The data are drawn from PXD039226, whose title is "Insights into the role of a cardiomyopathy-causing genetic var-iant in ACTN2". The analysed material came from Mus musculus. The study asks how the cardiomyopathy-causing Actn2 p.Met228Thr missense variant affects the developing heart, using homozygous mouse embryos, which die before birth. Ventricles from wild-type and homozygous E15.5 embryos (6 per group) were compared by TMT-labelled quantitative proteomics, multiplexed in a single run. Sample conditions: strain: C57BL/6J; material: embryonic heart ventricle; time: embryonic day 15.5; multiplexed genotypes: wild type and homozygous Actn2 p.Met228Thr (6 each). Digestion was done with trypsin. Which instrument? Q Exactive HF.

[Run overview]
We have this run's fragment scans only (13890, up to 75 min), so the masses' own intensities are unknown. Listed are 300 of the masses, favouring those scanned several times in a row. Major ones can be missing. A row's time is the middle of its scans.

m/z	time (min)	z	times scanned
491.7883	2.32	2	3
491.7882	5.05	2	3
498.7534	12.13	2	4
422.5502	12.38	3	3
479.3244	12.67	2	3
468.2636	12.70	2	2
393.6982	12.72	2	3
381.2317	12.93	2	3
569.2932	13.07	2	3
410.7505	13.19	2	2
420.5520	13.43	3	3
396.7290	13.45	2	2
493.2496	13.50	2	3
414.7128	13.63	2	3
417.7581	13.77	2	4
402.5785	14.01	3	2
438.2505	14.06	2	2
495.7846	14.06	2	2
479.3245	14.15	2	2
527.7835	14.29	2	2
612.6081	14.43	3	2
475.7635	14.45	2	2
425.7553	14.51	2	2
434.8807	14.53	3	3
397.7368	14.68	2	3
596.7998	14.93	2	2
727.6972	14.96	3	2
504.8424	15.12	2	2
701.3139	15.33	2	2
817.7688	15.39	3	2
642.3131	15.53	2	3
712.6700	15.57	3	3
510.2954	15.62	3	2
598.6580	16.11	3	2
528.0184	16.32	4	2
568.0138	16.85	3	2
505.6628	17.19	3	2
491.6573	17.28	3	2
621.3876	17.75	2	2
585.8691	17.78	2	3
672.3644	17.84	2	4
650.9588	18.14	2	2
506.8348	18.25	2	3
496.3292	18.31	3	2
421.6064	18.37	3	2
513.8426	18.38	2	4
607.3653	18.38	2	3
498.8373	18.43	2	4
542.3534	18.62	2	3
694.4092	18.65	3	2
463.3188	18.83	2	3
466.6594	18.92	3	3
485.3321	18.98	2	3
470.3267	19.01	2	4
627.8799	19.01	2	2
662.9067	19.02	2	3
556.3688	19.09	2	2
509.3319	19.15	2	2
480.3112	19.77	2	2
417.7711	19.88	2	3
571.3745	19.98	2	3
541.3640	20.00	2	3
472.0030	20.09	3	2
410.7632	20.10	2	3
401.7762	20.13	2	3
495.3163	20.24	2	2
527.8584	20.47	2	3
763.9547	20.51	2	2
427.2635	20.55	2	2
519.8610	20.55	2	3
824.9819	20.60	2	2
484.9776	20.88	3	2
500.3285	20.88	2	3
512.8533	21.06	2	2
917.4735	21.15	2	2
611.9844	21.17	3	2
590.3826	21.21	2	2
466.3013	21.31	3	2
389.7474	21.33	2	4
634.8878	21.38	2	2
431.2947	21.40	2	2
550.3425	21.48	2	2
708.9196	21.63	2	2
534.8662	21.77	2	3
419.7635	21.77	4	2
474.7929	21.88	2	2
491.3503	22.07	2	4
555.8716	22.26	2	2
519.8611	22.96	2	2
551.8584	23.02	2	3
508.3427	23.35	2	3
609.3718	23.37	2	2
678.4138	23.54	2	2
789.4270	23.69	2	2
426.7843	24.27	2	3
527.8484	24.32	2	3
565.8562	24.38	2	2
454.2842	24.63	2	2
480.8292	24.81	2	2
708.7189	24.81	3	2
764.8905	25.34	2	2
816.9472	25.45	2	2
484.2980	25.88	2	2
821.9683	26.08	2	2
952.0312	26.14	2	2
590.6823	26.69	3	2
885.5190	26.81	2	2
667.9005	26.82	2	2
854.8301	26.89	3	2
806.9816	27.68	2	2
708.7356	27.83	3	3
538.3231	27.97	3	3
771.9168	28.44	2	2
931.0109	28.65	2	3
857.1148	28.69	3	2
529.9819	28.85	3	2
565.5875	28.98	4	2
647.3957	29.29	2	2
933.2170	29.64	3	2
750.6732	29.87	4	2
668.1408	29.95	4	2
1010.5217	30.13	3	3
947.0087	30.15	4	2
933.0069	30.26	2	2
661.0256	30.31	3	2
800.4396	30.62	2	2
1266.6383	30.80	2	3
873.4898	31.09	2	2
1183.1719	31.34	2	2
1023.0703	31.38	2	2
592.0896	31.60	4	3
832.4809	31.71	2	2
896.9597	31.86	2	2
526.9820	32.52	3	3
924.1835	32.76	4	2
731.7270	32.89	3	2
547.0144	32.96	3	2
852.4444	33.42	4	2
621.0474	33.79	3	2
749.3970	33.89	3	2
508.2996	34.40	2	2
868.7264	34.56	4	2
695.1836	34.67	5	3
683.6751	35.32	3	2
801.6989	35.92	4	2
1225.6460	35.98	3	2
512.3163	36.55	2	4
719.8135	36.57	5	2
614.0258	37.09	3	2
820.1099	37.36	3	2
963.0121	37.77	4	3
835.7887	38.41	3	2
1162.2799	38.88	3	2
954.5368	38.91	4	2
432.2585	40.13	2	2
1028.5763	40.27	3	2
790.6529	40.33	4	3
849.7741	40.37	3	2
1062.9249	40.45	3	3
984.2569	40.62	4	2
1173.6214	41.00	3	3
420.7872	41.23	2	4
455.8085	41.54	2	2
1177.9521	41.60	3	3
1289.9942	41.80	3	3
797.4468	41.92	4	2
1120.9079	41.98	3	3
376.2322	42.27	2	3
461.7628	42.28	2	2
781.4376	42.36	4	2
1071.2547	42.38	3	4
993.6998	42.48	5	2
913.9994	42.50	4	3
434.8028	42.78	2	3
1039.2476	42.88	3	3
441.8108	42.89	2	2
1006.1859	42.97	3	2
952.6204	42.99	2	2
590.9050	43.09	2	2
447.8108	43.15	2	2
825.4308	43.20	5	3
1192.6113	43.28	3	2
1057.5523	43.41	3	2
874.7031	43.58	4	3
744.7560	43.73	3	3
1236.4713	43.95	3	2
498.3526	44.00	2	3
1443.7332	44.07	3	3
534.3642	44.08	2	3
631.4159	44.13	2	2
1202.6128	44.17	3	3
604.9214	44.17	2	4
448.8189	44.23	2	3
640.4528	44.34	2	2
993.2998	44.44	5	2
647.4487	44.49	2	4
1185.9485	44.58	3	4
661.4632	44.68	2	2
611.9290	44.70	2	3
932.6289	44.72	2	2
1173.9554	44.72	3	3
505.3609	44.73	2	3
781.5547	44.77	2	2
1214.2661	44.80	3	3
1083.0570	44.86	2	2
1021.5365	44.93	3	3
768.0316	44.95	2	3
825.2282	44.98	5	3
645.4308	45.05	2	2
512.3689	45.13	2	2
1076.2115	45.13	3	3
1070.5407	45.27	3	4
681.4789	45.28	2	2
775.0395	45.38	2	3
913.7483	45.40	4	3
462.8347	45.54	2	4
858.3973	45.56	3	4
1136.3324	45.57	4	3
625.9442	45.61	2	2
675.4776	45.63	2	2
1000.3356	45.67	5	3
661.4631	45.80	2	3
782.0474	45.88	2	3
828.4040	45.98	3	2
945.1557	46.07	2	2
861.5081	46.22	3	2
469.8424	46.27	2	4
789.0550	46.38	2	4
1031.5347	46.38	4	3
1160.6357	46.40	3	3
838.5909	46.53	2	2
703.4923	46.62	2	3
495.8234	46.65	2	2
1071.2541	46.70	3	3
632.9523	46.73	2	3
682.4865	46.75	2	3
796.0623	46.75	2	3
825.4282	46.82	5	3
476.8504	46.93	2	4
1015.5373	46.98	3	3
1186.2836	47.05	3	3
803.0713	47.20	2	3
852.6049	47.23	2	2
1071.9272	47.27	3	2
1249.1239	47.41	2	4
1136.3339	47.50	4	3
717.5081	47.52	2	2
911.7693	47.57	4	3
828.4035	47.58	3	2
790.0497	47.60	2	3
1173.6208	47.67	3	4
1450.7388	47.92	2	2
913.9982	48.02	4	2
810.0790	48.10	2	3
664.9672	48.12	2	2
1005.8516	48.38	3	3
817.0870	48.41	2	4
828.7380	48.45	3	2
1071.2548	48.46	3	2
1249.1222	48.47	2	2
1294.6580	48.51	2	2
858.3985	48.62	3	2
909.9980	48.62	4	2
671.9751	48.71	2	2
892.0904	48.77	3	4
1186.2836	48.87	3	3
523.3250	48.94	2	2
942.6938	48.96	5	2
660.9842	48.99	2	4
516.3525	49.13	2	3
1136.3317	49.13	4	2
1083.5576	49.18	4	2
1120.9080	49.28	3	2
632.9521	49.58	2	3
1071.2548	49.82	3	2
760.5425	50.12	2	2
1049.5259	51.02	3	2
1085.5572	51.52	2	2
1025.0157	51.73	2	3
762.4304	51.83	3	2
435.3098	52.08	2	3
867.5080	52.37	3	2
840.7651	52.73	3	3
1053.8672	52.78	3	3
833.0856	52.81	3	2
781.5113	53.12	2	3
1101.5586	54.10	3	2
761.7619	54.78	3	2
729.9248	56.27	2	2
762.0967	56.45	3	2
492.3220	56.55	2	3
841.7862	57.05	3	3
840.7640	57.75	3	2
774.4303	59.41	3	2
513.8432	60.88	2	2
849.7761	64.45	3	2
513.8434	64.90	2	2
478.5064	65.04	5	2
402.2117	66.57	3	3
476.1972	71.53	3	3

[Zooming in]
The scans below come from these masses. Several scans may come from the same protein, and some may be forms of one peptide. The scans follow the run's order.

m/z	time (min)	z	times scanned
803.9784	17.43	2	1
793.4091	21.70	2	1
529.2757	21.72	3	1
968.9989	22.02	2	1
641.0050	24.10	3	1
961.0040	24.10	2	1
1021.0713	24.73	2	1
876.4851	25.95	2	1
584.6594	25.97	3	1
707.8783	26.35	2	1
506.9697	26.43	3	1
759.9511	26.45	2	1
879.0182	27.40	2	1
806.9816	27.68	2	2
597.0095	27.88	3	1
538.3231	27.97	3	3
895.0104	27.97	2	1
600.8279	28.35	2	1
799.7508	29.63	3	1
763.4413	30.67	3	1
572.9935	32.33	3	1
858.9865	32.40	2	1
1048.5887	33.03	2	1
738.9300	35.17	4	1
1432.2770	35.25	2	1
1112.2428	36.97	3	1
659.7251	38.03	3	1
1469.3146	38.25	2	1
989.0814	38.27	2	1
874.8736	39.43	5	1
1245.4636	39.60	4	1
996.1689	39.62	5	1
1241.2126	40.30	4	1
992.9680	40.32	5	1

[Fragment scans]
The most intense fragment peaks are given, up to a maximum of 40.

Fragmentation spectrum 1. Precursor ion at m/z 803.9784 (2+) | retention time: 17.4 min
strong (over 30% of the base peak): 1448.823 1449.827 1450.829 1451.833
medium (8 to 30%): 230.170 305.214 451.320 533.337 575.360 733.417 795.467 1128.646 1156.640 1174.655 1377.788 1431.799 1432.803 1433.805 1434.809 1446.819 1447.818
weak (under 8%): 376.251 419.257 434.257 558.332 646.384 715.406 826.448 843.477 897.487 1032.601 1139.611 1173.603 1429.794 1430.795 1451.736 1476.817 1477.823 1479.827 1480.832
Rank 1: (+304.21)-NRPGNALEK(+304.21)
Est. probability: 90%
Fragment ions:
305.214	whole tag
419.257	b1
451.320	y1
558.332	b2-NH3
575.360	b2
795.467	parent-NH3++
826.448	b5-NH3
843.477	b5
897.487	b6-NH3
1032.601	y7
1128.646	a8
1139.611	b8-NH3
1156.640	b8

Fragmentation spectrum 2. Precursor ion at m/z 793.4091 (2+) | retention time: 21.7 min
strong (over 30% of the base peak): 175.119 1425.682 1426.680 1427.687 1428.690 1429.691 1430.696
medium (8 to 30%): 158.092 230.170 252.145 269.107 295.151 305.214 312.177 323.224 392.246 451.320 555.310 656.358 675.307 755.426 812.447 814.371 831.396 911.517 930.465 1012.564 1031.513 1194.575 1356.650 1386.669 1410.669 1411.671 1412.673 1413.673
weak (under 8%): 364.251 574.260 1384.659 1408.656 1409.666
Rank 1: (+304.21)-SYTVGVTMMHR
Est. probability: 99%
Fragment ions:
158.092	y1-NH3
175.119	y1
295.151	y2-NH3
305.214	whole tag
312.177	y2
364.251	a1
392.246	b1
555.310	b2
574.260	y4
656.358	b3
675.307	y5
755.426	b4
812.447	b5
814.371	y7-NH3
831.396	y7
911.517	b6
930.465	y8
1012.564	b7
1031.513	y9
1194.575	y10

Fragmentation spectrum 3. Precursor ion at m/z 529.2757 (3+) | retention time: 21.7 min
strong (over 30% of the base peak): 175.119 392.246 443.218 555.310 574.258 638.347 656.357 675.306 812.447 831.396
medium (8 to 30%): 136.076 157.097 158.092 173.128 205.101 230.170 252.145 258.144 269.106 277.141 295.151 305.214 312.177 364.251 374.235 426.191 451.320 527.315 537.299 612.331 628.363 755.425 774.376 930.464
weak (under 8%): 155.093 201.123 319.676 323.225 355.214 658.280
The same neutral mass as scan 2, at another charge and at about the same time. Shared peaks include that scan's b4, b5, y1, y2, y4, y5, y7 and y8.
Rank 1: (+304.21)-SYTVGVTMMHR
Est. probability: 99%
Fragment ions:
136.076	imm(Y)
157.097	internal VG
158.092	y1-NH3
173.128	internal TV-CO
175.119	y1
201.123	internal TV
258.144	internal TVG
269.106	internal MH
295.151	y2-NH3
305.214	whole tag
312.177	y2
364.251	a1
392.246	b1
426.191	y3-NH3
443.218	y3
527.315	a2
537.299	b2-H2O
555.310	b2
574.258	y4
628.363	a3
638.347	b3-H2O
656.357	b3
658.280	y5-NH3
675.306	y5
755.425	b4
774.376	y6
812.447	b5
831.396	y7
930.464	y8

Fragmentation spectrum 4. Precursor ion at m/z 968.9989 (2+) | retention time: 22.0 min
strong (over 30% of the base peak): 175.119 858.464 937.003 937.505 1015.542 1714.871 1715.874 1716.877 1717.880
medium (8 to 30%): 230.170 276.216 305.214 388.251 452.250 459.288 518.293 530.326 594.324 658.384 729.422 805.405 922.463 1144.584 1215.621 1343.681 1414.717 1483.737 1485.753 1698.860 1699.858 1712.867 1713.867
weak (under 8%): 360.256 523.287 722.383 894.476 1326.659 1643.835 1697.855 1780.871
Rank 1: (+304.21)-M(+15.99)AAQAEPIGTETLER
Est. probability: 99%
Fragment ions:
175.119	y1
305.214	whole tag
452.250	b1
459.288	b2-CH4SO
518.293	y4
523.287	b2
530.326	b3-CH4SO
594.324	b3
658.384	b4-CH4SO
722.383	b4
729.422	b5-CH4SO
805.405	y7
858.464	b6-CH4SO
922.463	b6
937.003	parent-CH4SO++
937.505	parent-CH4SO++ isotope
1015.542	y9
1144.584	y10
1215.621	y11
1326.659	y12-NH3
1343.681	y12
1414.717	y13
1485.753	y14

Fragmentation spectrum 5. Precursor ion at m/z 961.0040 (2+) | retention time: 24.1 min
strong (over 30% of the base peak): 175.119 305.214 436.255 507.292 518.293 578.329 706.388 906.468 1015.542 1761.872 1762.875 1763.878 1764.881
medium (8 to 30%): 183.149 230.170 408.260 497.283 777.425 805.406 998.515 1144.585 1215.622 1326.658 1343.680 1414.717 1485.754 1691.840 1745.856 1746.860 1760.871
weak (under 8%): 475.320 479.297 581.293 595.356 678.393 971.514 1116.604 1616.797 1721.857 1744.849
Compared with scan 4, this peptide measures about 15.99 Da lighter. Recurring here: that scan's y4, y7, y9, y10, y11, y12, y13 and y14. Shifted by that mass: that scan's b1 to 436.255, b2 to 507.292, b3 to 578.329, b4 to 706.388, b6 to 906.468.
Rank 1: (+304.21)-MAAQAEPIGTETLER
Est. probability: 99%
Fragment ions:
175.119	y1
305.214	whole tag
408.260	a1
436.255	b1
479.297	a2
507.292	b2
518.293	y4
578.329	b3
678.393	a4
706.388	b4
777.425	b5
805.406	y7
906.468	b6
998.515	y9-NH3
1015.542	y9
1116.604	b8
1144.585	y10
1215.622	y11
1326.658	y12-NH3
1343.680	y12
1414.717	y13
1485.754	y14

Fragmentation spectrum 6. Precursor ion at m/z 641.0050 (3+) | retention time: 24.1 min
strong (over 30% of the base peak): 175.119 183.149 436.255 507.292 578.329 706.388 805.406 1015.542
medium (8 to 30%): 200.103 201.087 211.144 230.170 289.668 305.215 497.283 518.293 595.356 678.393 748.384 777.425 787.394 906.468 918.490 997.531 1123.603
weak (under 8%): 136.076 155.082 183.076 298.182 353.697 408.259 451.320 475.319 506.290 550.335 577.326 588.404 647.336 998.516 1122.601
The same neutral mass as scan 5, at another charge and at about the same time. Recurring here: scan 5's b3, b4, b5, b6, y1, y4, y7 and y9.
Rank 1: (+304.21)-MAAQAEPIGTETLER
Est. probability: 99%
Fragment ions:
175.119	y1
183.076	internal AE-H2O
183.149	internal PI-CO
200.103	internal AQ
201.087	internal AE
211.144	internal PI
305.215	whole tag
408.259	a1
436.255	b1
507.292	b2
518.293	y4
550.335	a3
578.329	b3
647.336	y5
678.393	a4
706.388	b4
748.384	y6
777.425	b5
787.394	y7-H2O
805.406	y7
906.468	b6
918.490	y8
997.531	y9-H2O
998.516	y9-NH3
1015.542	y9

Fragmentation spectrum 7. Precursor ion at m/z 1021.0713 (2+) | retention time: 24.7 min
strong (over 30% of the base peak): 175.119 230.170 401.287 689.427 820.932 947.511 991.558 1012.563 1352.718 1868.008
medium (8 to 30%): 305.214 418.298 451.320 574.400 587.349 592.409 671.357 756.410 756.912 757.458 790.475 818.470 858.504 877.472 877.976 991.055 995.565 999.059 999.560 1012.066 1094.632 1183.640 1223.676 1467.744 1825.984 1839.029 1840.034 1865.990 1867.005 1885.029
Rank 1: (+304.21)-LRDEEVHTGLGELLR
Est. probability: 99%
Fragment ions:
175.119	y1
305.214	whole tag
401.287	y3
418.298	b1
574.400	b2
587.349	y5
671.357	b9++
689.427	b3
756.410	b11++
756.912	b11++ isotope
757.458	y7
790.475	a4
818.470	b4
820.932	b12++
858.504	y8
877.472	b13++
877.976	b13++ isotope
947.511	b5
995.565	y9
1012.066	parent-H2O++
1012.563	parent-NH3++
1094.632	y10
1183.640	b7
1223.676	y11
1352.718	y12
1467.744	y13

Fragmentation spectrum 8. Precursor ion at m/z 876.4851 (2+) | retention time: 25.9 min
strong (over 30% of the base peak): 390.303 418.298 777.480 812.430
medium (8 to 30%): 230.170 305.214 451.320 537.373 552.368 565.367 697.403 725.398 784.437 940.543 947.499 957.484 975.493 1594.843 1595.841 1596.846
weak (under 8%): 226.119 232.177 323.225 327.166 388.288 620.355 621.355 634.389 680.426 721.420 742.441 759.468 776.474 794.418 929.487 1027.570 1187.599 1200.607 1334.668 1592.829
Rank 1: (+304.21)-LFC(+57.02)SYPQTK(+304.21)
Est. probability: 99%
Fragment ions:
226.119	internal PQ
305.214	whole tag
327.166	internal PQT
390.303	a1
418.298	b1
451.320	y1
537.373	a2
552.368	y2
565.367	b2
680.426	y3
697.403	a3
725.398	b3
759.468	y4-H2O
777.480	y4
784.437	a4
794.418	b4-H2O
812.430	b4
940.543	y5
947.499	a5
957.484	b5-H2O
975.493	b5
1027.570	y6
1187.599	y7
1200.607	b7
1334.668	y8

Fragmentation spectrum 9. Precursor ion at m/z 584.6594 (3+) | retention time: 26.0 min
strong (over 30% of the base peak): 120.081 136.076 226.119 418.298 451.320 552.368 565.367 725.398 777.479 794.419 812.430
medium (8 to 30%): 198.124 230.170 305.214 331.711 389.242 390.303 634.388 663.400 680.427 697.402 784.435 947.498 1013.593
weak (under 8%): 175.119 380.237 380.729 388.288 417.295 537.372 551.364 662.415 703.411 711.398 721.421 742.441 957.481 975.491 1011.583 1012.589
Same neutral mass as scan 8, in a different charge state and at about the same time. Shared peaks include that scan's b2, b3, b4, b5, y1, y2, y3 and y4.
Rank 1: (+304.21)-LFC(+57.02)SYPQTK(+304.21)
Est. probability: 99%
Fragment ions:
120.081	imm(F)
136.076	imm(Y)
198.124	internal PQ-CO
226.119	internal PQ
305.214	whole tag
331.711	y3-H2O++
380.237	y4-H2O++
380.729	y4-NH3++
389.242	y4++
390.303	a1
418.298	b1
451.320	y1
537.372	a2
552.368	y2
565.367	b2
662.415	y3-H2O
663.400	y3-NH3
680.427	y3
697.402	a3
725.398	b3
777.479	y4
784.435	a4
794.419	b4-H2O
812.430	b4
947.498	a5
957.481	b5-H2O
975.491	b5

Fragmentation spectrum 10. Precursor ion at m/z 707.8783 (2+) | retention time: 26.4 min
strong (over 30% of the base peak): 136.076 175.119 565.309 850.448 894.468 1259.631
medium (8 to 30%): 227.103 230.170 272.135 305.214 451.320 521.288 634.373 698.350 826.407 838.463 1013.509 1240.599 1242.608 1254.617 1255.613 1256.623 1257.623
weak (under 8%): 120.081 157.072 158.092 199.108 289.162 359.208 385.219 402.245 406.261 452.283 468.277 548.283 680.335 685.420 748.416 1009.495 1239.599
Rank 1: (+304.21)-TDLTDYLNR
Est. probability: 99%
Fragment ions:
136.076	imm(Y)
158.092	y1-NH3
175.119	y1
272.135	y2-NH3
289.162	y2
305.214	whole tag
385.219	y3-NH3
402.245	y3
406.261	b1
521.288	b2
548.283	y4-NH3
565.309	y4
634.373	b3
680.335	y5
850.448	b5
894.468	y7
1009.495	y8
1013.509	b6

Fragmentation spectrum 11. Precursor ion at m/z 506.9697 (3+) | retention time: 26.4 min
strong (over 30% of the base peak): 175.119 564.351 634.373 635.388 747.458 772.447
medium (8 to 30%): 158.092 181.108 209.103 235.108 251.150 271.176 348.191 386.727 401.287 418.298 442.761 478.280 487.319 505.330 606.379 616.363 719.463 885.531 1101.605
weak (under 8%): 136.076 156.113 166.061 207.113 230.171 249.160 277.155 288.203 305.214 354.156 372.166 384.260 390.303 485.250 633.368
Rank 1: (+304.21)-LSELHAYILR
Est. probability: 99%
Fragment ions:
136.076	imm(Y)
158.092	y1-NH3
175.119	y1
181.108	internal HA-CO
207.113	internal AY-CO
209.103	internal HA
235.108	internal AY
249.160	internal YI-CO
251.150	internal LH
271.176	y2-NH3
277.155	internal YI
288.203	y2
305.214	whole tag
348.191	internal AYI
372.166	internal HAY
384.260	y3-NH3
386.727	y6++
390.303	a1
401.287	y3
418.298	b1
442.761	b5++
478.280	b6++
485.250	internal LHAY
487.319	b2-H2O
505.330	b2
564.351	y4
606.379	a3
634.373	b3
635.388	y5
719.463	a4
747.458	b4
772.447	y6
885.531	y7
1101.605	y9

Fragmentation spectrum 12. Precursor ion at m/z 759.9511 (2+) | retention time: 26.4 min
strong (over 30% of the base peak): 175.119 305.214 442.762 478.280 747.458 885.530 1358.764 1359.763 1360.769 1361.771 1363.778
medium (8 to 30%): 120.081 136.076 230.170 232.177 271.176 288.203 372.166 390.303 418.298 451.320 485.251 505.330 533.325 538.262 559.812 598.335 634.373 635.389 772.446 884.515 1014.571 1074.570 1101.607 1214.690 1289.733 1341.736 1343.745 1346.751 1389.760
Same neutral mass as scan 11, at another charge and at about the same time. Recurring here: scan 11's b5++, b6++, y1, y2, y5, y6, y7 and y9.
Rank 1: (+304.21)-LSELHAYILR
Est. probability: 99%
Fragment ions:
136.076	imm(Y)
175.119	y1
271.176	y2-NH3
288.203	y2
305.214	whole tag
372.166	internal HAY
390.303	a1
418.298	b1
442.762	b5++
478.280	b6++
485.251	internal LHAY
505.330	b2
559.812	b7++
634.373	b3
635.389	y5
747.458	b4
772.446	y6
884.515	b5
885.530	y7
1014.571	y8
1101.607	y9

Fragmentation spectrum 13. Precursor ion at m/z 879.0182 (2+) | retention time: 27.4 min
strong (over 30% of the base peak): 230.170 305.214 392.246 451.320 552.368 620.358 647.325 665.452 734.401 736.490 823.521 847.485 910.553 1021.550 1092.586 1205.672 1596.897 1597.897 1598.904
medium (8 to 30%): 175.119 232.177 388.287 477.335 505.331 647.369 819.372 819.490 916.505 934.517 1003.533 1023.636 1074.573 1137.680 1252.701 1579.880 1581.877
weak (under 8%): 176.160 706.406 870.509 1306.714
Rank 1: (+304.21)-SIDNLSSALTK(+304.21)
Est. probability: 99%
Fragment ions:
305.214	whole tag
392.246	b1
451.320	y1
477.335	a2
505.331	b2
552.368	y2
620.358	b3
665.452	y3
706.406	a4
734.401	b4
736.490	y4
819.490	a5
823.521	y5
847.485	b5
870.509	parent-NH3++
910.553	y6
916.505	b6-H2O
934.517	b6
1003.533	b7-H2O
1021.550	b7
1023.636	y7
1074.573	b8-H2O
1092.586	b8
1137.680	y8
1205.672	b9
1252.701	y9
1306.714	b10

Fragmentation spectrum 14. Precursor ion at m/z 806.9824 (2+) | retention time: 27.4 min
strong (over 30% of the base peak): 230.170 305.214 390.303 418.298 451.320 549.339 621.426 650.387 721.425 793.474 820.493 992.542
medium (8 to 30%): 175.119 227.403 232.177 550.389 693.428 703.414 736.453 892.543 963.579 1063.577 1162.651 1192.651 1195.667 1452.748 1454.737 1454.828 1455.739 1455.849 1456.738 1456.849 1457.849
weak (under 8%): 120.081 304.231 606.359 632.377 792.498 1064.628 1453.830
Rank 1: (+304.21)-IMTAVGDAVK(+304.21)
Est. probability: 99%
Fragment ions:
305.214	whole tag
390.303	a1
418.298	b1
451.320	y1
549.339	b2
550.389	y2
621.426	y3
632.377	b3-H2O
650.387	b3
693.428	a4
703.414	b4-H2O
721.425	b4
736.453	y4
792.498	a5
793.474	y5
820.493	b5
892.543	y6
963.579	y7
992.542	b7
1063.577	b8
1064.628	y8
1162.651	b9
1195.667	y9

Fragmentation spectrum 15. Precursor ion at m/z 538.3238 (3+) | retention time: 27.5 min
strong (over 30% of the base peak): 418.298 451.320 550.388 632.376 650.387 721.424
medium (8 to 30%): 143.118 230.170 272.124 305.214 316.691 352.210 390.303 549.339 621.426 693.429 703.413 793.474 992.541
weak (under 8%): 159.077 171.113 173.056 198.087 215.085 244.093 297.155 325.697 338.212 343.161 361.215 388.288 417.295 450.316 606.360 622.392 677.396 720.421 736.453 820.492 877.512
The same neutral mass as scan 14, at another charge and at about the same time. Recurring here: that scan's b4, b5, b7, y1, y2, y3, y4 and y5.
Rank 1: (+304.21)-IMTAVGDAVK(+304.21)
Est. probability: 99%
Fragment ions:
143.118	internal AV-CO
171.113	internal AV
173.056	internal GD
244.093	internal GDA
272.124	internal VGD
305.214	whole tag
343.161	internal AVGD
390.303	a1
418.298	b1
451.320	y1
549.339	b2
550.388	y2
621.426	y3
622.392	a3
632.376	b3-H2O
650.387	b3
693.429	a4
703.413	b4-H2O
721.424	b4
736.453	y4
793.474	y5
820.492	b5
877.512	b6
992.541	b7

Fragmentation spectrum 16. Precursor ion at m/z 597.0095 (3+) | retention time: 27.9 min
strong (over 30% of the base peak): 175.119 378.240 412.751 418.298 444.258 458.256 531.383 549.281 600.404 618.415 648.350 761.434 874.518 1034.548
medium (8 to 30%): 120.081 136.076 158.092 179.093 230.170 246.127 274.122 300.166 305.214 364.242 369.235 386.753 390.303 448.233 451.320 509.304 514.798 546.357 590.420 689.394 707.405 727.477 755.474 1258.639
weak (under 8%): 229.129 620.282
Rank 1: (+304.21)-LLSHC(+57.02)LLVTMAAR
Est. probability: 99%
Fragment ions:
158.092	y1-NH3
175.119	y1
229.129	y2-NH3
246.127	internal C(+57.02)L-CO
274.122	internal C(+57.02)L
300.166	y3-NH3
305.214	whole tag
369.235	b4-H2O++
378.240	b4++
390.303	a1
418.298	b1
448.233	y4
458.256	b5++
514.798	b6++
531.383	b2
549.281	y5
590.420	a3
600.404	b3-H2O
618.415	b3
648.350	y6
727.477	a4
755.474	b4
761.434	y7
874.518	y8
1034.548	y9
1258.639	y11

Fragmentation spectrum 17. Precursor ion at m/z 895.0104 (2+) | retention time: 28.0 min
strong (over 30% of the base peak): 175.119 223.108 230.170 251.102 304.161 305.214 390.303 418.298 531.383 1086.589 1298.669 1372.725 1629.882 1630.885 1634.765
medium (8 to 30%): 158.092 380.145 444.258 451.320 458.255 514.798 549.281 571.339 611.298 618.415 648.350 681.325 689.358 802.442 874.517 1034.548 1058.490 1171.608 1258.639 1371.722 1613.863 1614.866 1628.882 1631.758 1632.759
Same neutral mass as scan 16, at another charge and at about the same time. Recurring here: that scan's b3, b6++, y1, y5, y6, y8, y9 and y11.
Rank 1: (+304.21)-LLSHC(+57.02)LLVTMAAR
Est. probability: 99%
Fragment ions:
158.092	y1-NH3
175.119	y1
305.214	whole tag
390.303	a1
418.298	b1
514.798	b6++
531.383	b2
549.281	y5
571.339	b7++
618.415	b3
648.350	y6
874.517	y8
1034.548	y9
1171.608	y10
1258.639	y11
1371.722	y12
1372.725	y12 isotope

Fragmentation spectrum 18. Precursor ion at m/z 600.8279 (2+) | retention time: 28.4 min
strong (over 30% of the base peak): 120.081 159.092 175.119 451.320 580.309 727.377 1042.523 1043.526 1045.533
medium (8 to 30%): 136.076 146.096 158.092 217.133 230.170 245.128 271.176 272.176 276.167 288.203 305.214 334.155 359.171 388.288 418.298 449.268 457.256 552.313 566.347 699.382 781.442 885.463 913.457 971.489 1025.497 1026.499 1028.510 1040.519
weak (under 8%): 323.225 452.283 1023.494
Rank 1: (+304.21)-SGMFWLR
Est. probability: 99%
Fragment ions:
120.081	imm(F)
158.092	y1-NH3
159.092	imm(W)
175.119	y1
271.176	y2-NH3
288.203	y2
305.214	whole tag
449.268	b2
457.256	y3-NH3
552.313	a3
580.309	b3
699.382	a4
727.377	b4
885.463	a5
913.457	b5

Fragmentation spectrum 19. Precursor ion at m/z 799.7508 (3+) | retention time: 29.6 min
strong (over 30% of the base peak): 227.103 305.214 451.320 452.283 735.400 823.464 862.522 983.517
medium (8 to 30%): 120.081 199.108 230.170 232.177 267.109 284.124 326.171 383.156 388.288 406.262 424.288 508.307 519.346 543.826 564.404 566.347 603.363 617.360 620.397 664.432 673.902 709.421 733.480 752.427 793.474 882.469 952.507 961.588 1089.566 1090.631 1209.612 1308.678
Rank 1: (+304.21)-FPADFTPEVHEAWDK(+304.21)
Est. probability: 99%
Fragment ions:
120.081	imm(F)
199.108	internal TP
227.103	internal PE
267.109	internal HE
284.124	internal PAD
305.214	whole tag
326.171	internal PEV
424.288	a1
451.320	y1
452.283	b1
566.347	y2
735.400	b4
752.427	y3
823.464	y4
882.469	b5
952.507	y5
983.517	b6
1089.566	y6
1209.612	b8
1308.678	b9
Probably co-isolated: (+304.21)-TITLEVEPSDTIENVK(+304.21)/3 at m/z 799.45, with b2 519.346, b3 620.397, y3 664.432, b4 733.480, y4 793.474, b5 862.522, b6 961.588, b7 1090.631

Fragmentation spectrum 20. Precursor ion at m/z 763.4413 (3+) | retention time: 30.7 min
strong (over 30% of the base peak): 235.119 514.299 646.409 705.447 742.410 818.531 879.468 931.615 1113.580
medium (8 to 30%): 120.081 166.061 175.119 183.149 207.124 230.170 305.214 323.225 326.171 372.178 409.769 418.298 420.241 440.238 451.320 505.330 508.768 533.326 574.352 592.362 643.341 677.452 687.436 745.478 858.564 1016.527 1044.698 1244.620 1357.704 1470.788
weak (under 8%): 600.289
Rank 1: (+304.21)-LSSLIILMPHHVEPLER
Est. probability: 99%
Fragment ions:
175.119	y1
207.124	internal PH-CO
235.119	internal PH
305.214	whole tag
326.171	internal VEP
372.178	internal PHH
418.298	b1
440.238	y7++
505.330	b2
508.768	y8++
514.299	y4
574.352	b3-H2O
592.362	b3
600.289	internal PHHVE
643.341	y5
677.452	a4
687.436	b4-H2O
705.447	b4
742.410	y6
818.531	b5
879.468	y7
931.615	b6
1016.527	y8
1044.698	b7
1113.580	y9
1244.620	y10
1357.704	y11
1470.788	y12

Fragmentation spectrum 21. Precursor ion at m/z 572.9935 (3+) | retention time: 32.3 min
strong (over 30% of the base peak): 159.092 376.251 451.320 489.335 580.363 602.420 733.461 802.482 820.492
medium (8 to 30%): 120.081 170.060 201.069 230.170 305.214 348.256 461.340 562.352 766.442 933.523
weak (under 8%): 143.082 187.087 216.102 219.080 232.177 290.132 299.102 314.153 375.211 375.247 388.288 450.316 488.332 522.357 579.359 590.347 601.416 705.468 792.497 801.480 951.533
Rank 1: (+304.21)-AIIMSMWEK(+304.21)
Est. probability: 99%
Fragment ions:
159.092	imm(W)
201.069	internal MS-H2O
219.080	internal MS
305.214	whole tag
348.256	a1
375.211	y3-NH3++
376.251	b1
451.320	y1
461.340	a2
489.335	b2
562.352	y2-H2O
580.363	y2
602.420	b3
705.468	a4
733.461	b4
766.442	y3
792.497	a5
802.482	b5-H2O
820.492	b5
933.523	b6-H2O
951.533	b6

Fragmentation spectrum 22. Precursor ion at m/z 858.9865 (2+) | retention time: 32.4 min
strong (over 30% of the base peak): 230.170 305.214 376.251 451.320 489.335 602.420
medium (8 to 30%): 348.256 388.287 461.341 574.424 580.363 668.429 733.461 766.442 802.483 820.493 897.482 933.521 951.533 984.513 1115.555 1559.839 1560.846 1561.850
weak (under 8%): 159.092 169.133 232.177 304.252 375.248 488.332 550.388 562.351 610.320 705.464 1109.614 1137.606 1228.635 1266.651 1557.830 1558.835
Same neutral mass as scan 21, at another charge and at about the same time. Recurring here: that scan's b2, b3, b4, b5, b6, y1, y2 and y3.
Rank 1: (+304.21)-AIIMSMWEK(+304.21)
Est. probability: 99%
Fragment ions:
159.092	imm(W)
305.214	whole tag
348.256	a1
376.251	b1
451.320	y1
461.341	a2
489.335	b2
562.351	y2-H2O
574.424	a3
580.363	y2
602.420	b3
705.464	a4
733.461	b4
766.442	y3
802.483	b5-H2O
820.493	b5
897.482	y4
933.521	b6-H2O
951.533	b6
984.513	y5
1109.614	a7
1115.555	y6
1137.606	b7
1228.635	y7
1266.651	b8

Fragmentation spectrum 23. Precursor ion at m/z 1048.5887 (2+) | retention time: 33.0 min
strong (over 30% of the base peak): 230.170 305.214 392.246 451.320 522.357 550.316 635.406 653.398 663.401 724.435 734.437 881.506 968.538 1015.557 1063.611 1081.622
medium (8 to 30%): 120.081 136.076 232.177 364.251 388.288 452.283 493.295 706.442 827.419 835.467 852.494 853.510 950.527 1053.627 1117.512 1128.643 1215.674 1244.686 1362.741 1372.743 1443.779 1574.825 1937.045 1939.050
Rank 1: (+304.21)-STGLAFSLYQAMAK(+304.21)
Est. probability: 99%
Fragment ions:
120.081	imm(F)
136.076	imm(Y)
305.214	whole tag
364.251	a1
392.246	b1
451.320	y1
493.295	b2
522.357	y2
550.316	b3
635.406	a4
653.398	y3
663.401	b4
706.442	a5
724.435	y4
734.437	b5
835.467	y5-NH3
852.494	y5
853.510	a6
881.506	b6
950.527	b7-H2O
968.538	b7
1015.557	y6
1053.627	a8
1063.611	b8-H2O
1081.622	b8
1128.643	y7
1215.674	y8
1244.686	b9
1362.741	y9
1372.743	b10
1443.779	b11
1574.825	b12

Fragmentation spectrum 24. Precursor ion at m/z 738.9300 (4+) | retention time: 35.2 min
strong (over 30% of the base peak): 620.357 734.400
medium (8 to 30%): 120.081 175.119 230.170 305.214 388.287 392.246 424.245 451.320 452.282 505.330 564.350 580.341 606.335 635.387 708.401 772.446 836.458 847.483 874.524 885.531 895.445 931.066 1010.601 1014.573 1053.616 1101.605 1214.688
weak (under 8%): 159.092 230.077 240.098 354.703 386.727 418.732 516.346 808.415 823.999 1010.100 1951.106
Compared with scan 13, this peptide measures about 1195.67 Da heavier. Shared peaks include scan 13's b1, b2, b3, b4 and b5.
Rank 1: (+304.21)-SIDNLSSALTK(+304.21)LSELHAYILR
Est. probability: 99%
Fragment ions:
175.119	y1
230.077	internal DN
305.214	whole tag
386.727	y6++
392.246	b1
505.330	b2
564.350	y4
620.357	b3
635.387	y5
734.400	b4
772.446	y6
823.999	y11++
847.483	b5
874.524	y12++
885.531	y7
931.066	y13++
1010.100	y15++
1010.601	y15++ isotope
1014.573	y8
1053.616	y16++
1101.605	y9
1214.688	y10

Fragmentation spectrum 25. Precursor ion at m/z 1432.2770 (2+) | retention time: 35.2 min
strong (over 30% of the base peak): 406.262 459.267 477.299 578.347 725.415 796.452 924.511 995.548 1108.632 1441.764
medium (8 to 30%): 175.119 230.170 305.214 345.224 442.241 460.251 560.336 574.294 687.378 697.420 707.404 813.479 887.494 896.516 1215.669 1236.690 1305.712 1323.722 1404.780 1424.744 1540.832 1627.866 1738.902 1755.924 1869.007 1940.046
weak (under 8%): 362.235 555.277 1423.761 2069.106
Rank 1: (+304.21)-TATFAQALQSVPETQVSILDNGLR
Est. probability: 99%
Fragment ions:
175.119	y1
305.214	whole tag
345.224	y3
406.262	b1
442.241	y4-NH3
459.267	y4
477.299	b2
555.277	internal PETQV
560.336	b3-H2O
574.294	y5
578.347	b3
687.378	y6
697.420	a4
707.404	b4-H2O
725.415	b4
796.452	b5
887.494	y8
896.516	a6
924.511	b6
995.548	b7
1108.632	b8
1215.669	y11
1236.690	b9
1305.712	b10-H2O
1323.722	b10
1404.780	b11-H2O
1423.761	parent-NH3++
1424.744	y13-NH3
1441.764	y13
1540.832	y14
1627.866	y15
1738.902	y16-NH3
1755.924	y16
1869.007	y17
1940.046	y18

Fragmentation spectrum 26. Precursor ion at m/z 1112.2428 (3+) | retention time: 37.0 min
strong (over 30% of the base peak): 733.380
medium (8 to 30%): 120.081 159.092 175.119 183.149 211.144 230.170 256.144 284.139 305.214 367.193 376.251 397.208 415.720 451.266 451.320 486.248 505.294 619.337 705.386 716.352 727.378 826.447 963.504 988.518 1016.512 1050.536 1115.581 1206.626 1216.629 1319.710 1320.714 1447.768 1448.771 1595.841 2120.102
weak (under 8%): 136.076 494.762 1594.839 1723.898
Rank 1: (+304.21)-AENNPWVTPIADQFQLGVSHVFEYIR
Est. probability: 99%
Fragment ions:
120.081	imm(F)
136.076	imm(Y)
159.092	imm(W)
175.119	y1
183.149	internal PI-CO
211.144	internal PI
256.144	internal PW-CO
284.139	internal PW
305.214	whole tag
376.251	b1
397.208	internal PIAD
451.266	y3
505.294	b2
619.337	b3
705.386	a4
716.352	b4-NH3
727.378	y5
733.380	b4
826.447	y6
963.504	y7
988.518	a6
1016.512	b6
1050.536	y8
1115.581	b7
1206.626	y10
1216.629	b8
1319.710	y11
1320.714	y11 isotope
1447.768	y12
1448.771	y12 isotope
1594.839	y13
1595.841	y13 isotope

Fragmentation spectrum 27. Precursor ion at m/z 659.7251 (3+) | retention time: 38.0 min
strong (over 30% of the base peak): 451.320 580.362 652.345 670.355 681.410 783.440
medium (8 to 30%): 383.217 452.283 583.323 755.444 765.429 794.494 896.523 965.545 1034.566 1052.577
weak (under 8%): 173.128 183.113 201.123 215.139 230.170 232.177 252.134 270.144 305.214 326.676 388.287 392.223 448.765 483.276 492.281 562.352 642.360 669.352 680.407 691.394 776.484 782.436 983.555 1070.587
Rank 1: (+304.21)-FMSILSSILTEK(+304.21)
Est. probability: 99%
Fragment ions:
173.128	internal SI-CO
183.113	internal SI-H2O
201.123	internal SI
215.139	internal LT
305.214	whole tag
451.320	y1
452.283	b1
562.352	y2-H2O
580.362	y2
583.323	b2
642.360	a3
652.345	b3-H2O
670.355	b3
681.410	y3
755.444	a4
765.429	b4-H2O
776.484	y4-H2O
783.440	b4
794.494	y4
896.523	b5
965.545	b6-H2O
983.555	b6
1052.577	b7-H2O
1070.587	b7

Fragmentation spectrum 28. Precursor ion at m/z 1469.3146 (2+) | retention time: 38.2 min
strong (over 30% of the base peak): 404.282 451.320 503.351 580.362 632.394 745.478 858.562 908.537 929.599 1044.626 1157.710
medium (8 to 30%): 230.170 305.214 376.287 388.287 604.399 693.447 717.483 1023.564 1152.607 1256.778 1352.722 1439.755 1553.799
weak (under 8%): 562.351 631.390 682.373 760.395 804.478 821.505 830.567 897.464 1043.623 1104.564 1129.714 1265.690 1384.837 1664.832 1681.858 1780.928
Rank 1: (+304.21)-VVELLADIVQNSSLEDSQIEK(+304.21)
Est. probability: 99%
Fragment ions:
305.214	whole tag
376.287	a1
404.282	b1
451.320	y1
503.351	b2
562.351	y2-H2O
580.362	y2
604.399	a3
632.394	b3
693.447	y3
717.483	a4
745.478	b4
804.478	y4-NH3
821.505	y4
830.567	a5
858.562	b5
908.537	y5
929.599	b6
1023.564	y6
1044.626	b7
1129.714	a8
1152.607	y7
1157.710	b8
1256.778	b9
1265.690	y8
1352.722	y9
1384.837	b10
1439.755	y10
1553.799	y11
1664.832	y12-NH3
1681.858	y12
1780.928	y13

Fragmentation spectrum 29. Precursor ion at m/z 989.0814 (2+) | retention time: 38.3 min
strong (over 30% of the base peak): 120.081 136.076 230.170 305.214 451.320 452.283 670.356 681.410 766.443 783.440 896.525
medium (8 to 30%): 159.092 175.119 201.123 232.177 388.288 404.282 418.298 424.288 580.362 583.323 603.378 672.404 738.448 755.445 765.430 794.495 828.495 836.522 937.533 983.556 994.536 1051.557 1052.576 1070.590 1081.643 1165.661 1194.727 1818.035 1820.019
Same neutral mass as scan 27, at another charge and at about the same time. The peaks in common include that scan's b4, b5, b6, b7, y1, y2, y3 and y4.
Rank 1: (+304.21)-FMSILSSILTEK(+304.21)
Est. probability: 99%
Fragment ions:
120.081	imm(F)
201.123	internal SI
305.214	whole tag
424.288	a1
451.320	y1
452.283	b1
580.362	y2
583.323	b2
670.356	b3
681.410	y3
755.445	a4
765.430	b4-H2O
783.440	b4
794.495	y4
896.525	b5
983.556	b6
1052.576	b7-H2O
1070.590	b7
1081.643	y7
1165.661	b8-H2O
1194.727	y8

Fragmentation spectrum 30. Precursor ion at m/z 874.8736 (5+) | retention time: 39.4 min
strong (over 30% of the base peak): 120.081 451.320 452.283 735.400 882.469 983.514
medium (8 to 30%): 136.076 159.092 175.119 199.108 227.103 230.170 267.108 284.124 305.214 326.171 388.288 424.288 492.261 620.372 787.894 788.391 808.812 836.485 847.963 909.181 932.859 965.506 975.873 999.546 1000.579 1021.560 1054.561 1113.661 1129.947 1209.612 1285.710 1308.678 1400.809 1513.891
Compared with scan 19, this peptide measures about 1973.10 Da heavier. Shared peaks include that scan's b1, b4, b5, b6, b8 and b9.
Rank 1: (+304.21)-FPADFTPEVHEAWDK(+304.21)FMSILSSILTEK(+304.21)YR
Est. probability: 99%
Fragment ions:
120.081	imm(F)
136.076	imm(Y)
159.092	imm(W)
175.119	y1
199.108	internal TP
227.103	internal PE
267.108	internal HE
284.124	internal PAD
305.214	whole tag
326.171	internal PEV
424.288	a1
452.283	b1
620.372	b3
735.400	b4
787.894	b11++
788.391	b11++ isotope
808.812	y15+++
882.469	b5
909.181	y17+++
932.859	y18+++
965.506	b6-H2O
975.873	y19+++
983.514	b6
1000.579	y5
1021.560	y20+++
1113.661	y6
1129.947	y23+++
1209.612	b8
1308.678	b9
1400.809	y9
1513.891	y10

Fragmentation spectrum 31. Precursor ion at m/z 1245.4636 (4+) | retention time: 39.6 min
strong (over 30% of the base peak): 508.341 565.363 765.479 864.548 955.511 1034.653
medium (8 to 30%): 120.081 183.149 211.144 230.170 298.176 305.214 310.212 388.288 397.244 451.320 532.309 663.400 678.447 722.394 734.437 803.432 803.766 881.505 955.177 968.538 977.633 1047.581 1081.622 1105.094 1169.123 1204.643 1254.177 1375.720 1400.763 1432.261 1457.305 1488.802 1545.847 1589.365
Rank 1: (+304.21)-STGLAFSLYQAM(+15.99)AK(+304.21)DQAVENILLSPLVVASSLGLVSLGGK(+304.21) with an M+2 precursor
Est. probability: 99%
Fragment ions:
120.081	imm(F)
183.149	internal PL-CO
211.144	internal PL
298.176	internal LSP
305.214	whole tag
310.212	internal PLV
397.244	internal SPLV
451.320	y1
508.341	y2
532.309	b3-H2O
565.363	y3
663.400	b4
678.447	y4
734.437	b5
765.479	y5
864.548	y6
881.505	b6
968.538	b7
977.633	y7
1034.653	y8
1047.581	b14++
1081.622	b8
1105.094	b15++
1169.123	b16++
1204.643	b17++
1254.177	b18++
1375.720	b20++
1432.261	b21++
1488.802	b22++

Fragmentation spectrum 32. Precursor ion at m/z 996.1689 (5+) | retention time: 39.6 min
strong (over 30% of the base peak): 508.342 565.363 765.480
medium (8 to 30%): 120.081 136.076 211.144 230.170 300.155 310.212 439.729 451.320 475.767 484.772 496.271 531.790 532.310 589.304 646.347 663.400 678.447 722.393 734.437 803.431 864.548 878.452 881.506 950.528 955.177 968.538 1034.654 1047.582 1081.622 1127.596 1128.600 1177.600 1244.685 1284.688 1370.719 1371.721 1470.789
Relative to scan 23, the neutral mass is about 2880.65 Da heavier. Recurring here: that scan's b4, b5, b6, b7, b8, b9 and y1.
Rank 1: (+304.21)-STGLAFSLYQAM(+15.99)AK(+304.21)DQAVENILLSPLVVASSLGLVSLGGK(+304.21)
Est. probability: 90%
Fragment ions:
120.081	imm(F)
136.076	imm(Y)
211.144	internal PL
300.155	internal AVE
310.212	internal PLV
451.320	y1
508.342	y2
532.310	b3-H2O
565.363	y3
663.400	b4
678.447	y4
734.437	b5
765.480	y5
864.548	y6
881.506	b6
950.528	b7-H2O
968.538	b7
1034.654	y8
1047.582	b14++
1081.622	b8
1244.685	b9
Probably co-isolated: (+304.21)-QMGWALADLLLVSGVATATTLAWHR/3 at m/z 995.88, with b5 878.452, y10 1127.596, b8 1177.600, y13 1370.719

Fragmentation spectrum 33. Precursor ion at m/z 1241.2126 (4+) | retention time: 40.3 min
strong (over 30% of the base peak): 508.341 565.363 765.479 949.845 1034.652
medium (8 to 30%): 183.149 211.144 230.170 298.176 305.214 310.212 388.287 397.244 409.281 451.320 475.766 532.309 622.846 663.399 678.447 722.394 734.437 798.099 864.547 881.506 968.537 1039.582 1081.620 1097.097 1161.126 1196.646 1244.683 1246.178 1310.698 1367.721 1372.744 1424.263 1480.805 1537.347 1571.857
Rank 1: (+304.21)-STGLAFSLYQAMAK(+304.21)DQAVENILLSPLVVASSLGLVSLGGK(+304.21) with an M+1 precursor
Est. probability: 99%
Fragment ions:
183.149	internal PL-CO
211.144	internal PL
298.176	internal LSP
305.214	whole tag
310.212	internal PLV
397.244	internal SPLV
409.281	internal PLVV
451.320	y1
508.341	y2
532.309	b3-H2O
565.363	y3
663.399	b4
678.447	y4
734.437	b5
765.479	y5
864.547	y6
881.506	b6
968.537	b7
1034.652	y8
1039.582	b14++
1081.620	b8
1097.097	b15++
1161.126	b16++
1196.646	b17++
1244.683	b9
1246.178	b18++
1310.698	b19++
1367.721	b20++
1372.744	b10
1424.263	b21++
1480.805	b22++
1537.347	b23++
1571.857	b24-H2O++

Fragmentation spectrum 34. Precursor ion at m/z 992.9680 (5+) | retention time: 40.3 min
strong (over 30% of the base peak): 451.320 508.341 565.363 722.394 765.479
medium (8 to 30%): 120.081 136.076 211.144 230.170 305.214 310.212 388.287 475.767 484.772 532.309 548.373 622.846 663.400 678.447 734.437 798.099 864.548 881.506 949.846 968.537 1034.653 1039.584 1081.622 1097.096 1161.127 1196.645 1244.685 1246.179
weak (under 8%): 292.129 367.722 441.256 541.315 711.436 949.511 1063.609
Compared with scan 32, the neutral mass is about 16.00 Da lighter. The peaks in common include that scan's b9, y1, y2, y3, y4, y5, y6 and y8. Moved by the same mass, divided by the ion's charge: scan 32's b14++ to 1039.584.
Rank 1: (+304.21)-STGLAFSLYQAMAK(+304.21)DQAVENILLSPLVVASSLGLVSLGGK(+304.21)
Est. probability: 90%
Fragment ions:
120.081	imm(F)
136.076	imm(Y)
211.144	internal PL
292.129	internal YQ
305.214	whole tag
310.212	internal PLV
451.320	y1
508.341	y2
532.309	b3-H2O
565.363	y3
663.400	b4
678.447	y4
734.437	b5
765.479	y5
864.548	y6
881.506	b6
968.537	b7
1034.653	y8
1039.584	b14++
1063.609	b8-H2O
1081.622	b8
1097.096	b15++
1161.127	b16++
1196.645	b17++
1244.685	b9
1246.179	b18++

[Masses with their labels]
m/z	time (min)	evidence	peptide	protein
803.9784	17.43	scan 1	(+304.21)-NRPGNALEK(+304.21)	Uqcrc1
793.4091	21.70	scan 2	(+304.21)-SYTVGVTMMHR	Serpinh1
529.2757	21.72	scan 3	(+304.21)-SYTVGVTMMHR	Serpinh1
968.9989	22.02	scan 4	(+304.21)-M(+15.99)AAQAEPIGTETLER	Hbz (or a close relative)
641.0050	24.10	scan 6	(+304.21)-MAAQAEPIGTETLER	Hbz (or a close relative)
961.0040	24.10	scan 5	(+304.21)-MAAQAEPIGTETLER	Hbz (or a close relative)
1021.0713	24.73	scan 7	(+304.21)-LRDEEVHTGLGELLR	Serpinh1
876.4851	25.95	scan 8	(+304.21)-LFC(+57.02)SYPQTK(+304.21)	Hbz (or a close relative)
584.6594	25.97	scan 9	(+304.21)-LFC(+57.02)SYPQTK(+304.21)	Hbz (or a close relative)
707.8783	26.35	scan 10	(+304.21)-TDLTDYLNR	Uqcrc1
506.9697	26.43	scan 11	(+304.21)-LSELHAYILR	Hbz (or a close relative)
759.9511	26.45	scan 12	(+304.21)-LSELHAYILR	Hbz (or a close relative)
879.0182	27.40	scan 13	(+304.21)-SIDNLSSALTK(+304.21)	Hbz (or a close relative)
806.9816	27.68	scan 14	(+304.21)-IMTAVGDAVK(+304.21)	Hbz (or a close relative)
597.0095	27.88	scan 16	(+304.21)-LLSHC(+57.02)LLVTMAAR	Hbz (or a close relative)
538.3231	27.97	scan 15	(+304.21)-IMTAVGDAVK(+304.21)	Hbz (or a close relative)
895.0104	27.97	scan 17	(+304.21)-LLSHC(+57.02)LLVTMAAR	Hbz (or a close relative)
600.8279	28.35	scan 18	(+304.21)-SGMFWLR	Uqcrc1
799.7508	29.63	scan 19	(+304.21)-FPADFTPEVHEAWDK(+304.21)	Hbz (or a close relative)
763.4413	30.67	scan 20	(+304.21)-LSSLIILMPHHVEPLER	Serpinh1
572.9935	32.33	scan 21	(+304.21)-AIIMSMWEK(+304.21)	Hbz (or a close relative)
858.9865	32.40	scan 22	(+304.21)-AIIMSMWEK(+304.21)	Hbz (or a close relative)
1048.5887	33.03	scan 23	(+304.21)-STGLAFSLYQAMAK(+304.21)	Serpinh1
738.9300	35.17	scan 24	(+304.21)-SIDNLSSALTK(+304.21)LSELHAYILR	Hbz (or a close relative)
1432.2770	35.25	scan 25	(+304.21)-TATFAQALQSVPETQVSILDNGLR	Uqcrc1
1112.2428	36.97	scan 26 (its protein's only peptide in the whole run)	(+304.21)-AENNPWVTPIADQFQLGVSHVFEYIR	Rsu1 (rests on one peptide)
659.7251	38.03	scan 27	(+304.21)-FMSILSSILTEK(+304.21)	Hbz (or a close relative)
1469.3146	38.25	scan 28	(+304.21)-VVELLADIVQNSSLEDSQIEK(+304.21)	Uqcrc1
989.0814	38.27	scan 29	(+304.21)-FMSILSSILTEK(+304.21)	Hbz (or a close relative)
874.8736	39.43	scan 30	(+304.21)-FPADFTPEVHEAWDK(+304.21)FMSILSSILTEK(+304.21)YR	Hbz (or a close relative)
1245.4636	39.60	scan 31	(+304.21)-STGLAFSLYQAM(+15.99)AK(+304.21)DQAVENILLSPLVVASSLGLVSLGGK(+304.21) with an M+2 precursor	Serpinh1
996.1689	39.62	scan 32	(+304.21)-STGLAFSLYQAM(+15.99)AK(+304.21)DQAVENILLSPLVVASSLGLVSLGGK(+304.21)	Serpinh1
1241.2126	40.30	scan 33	(+304.21)-STGLAFSLYQAMAK(+304.21)DQAVENILLSPLVVASSLGLVSLGGK(+304.21) with an M+1 precursor	Serpinh1
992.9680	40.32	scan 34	(+304.21)-STGLAFSLYQAMAK(+304.21)DQAVENILLSPLVVASSLGLVSLGGK(+304.21)	Serpinh1

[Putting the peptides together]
- Scans 1, 10, 18, 25 and 28: 5 peptides of Cytochrome b-c1 complex subunit 1, mitochondrial (Uqcrc1, Q9CZ13). These scans cover residues 35-58, 103-111, 143-163, 214-222 and 473-479 of its 480 residues.
- Scans 2, 3, 7, 20, 23, 31, 32, 33 and 34: 5 peptides of Serpin H1 (Serpinh1, P19324). These scans cover residues 46-85, 101-115, 228-238 and 263-279 of its 417 residues.
- Scans 4, 5, 6, 8, 9, 11, 12, 13, 14, 15, 16, 17, 19, 21, 22, 24, 27, 29 and 30: 11 peptides of Hemoglobin subunit zeta (Hbz, P06467). These scans cover residues 9-41, 63-93 and 101-142 of its 142 residues.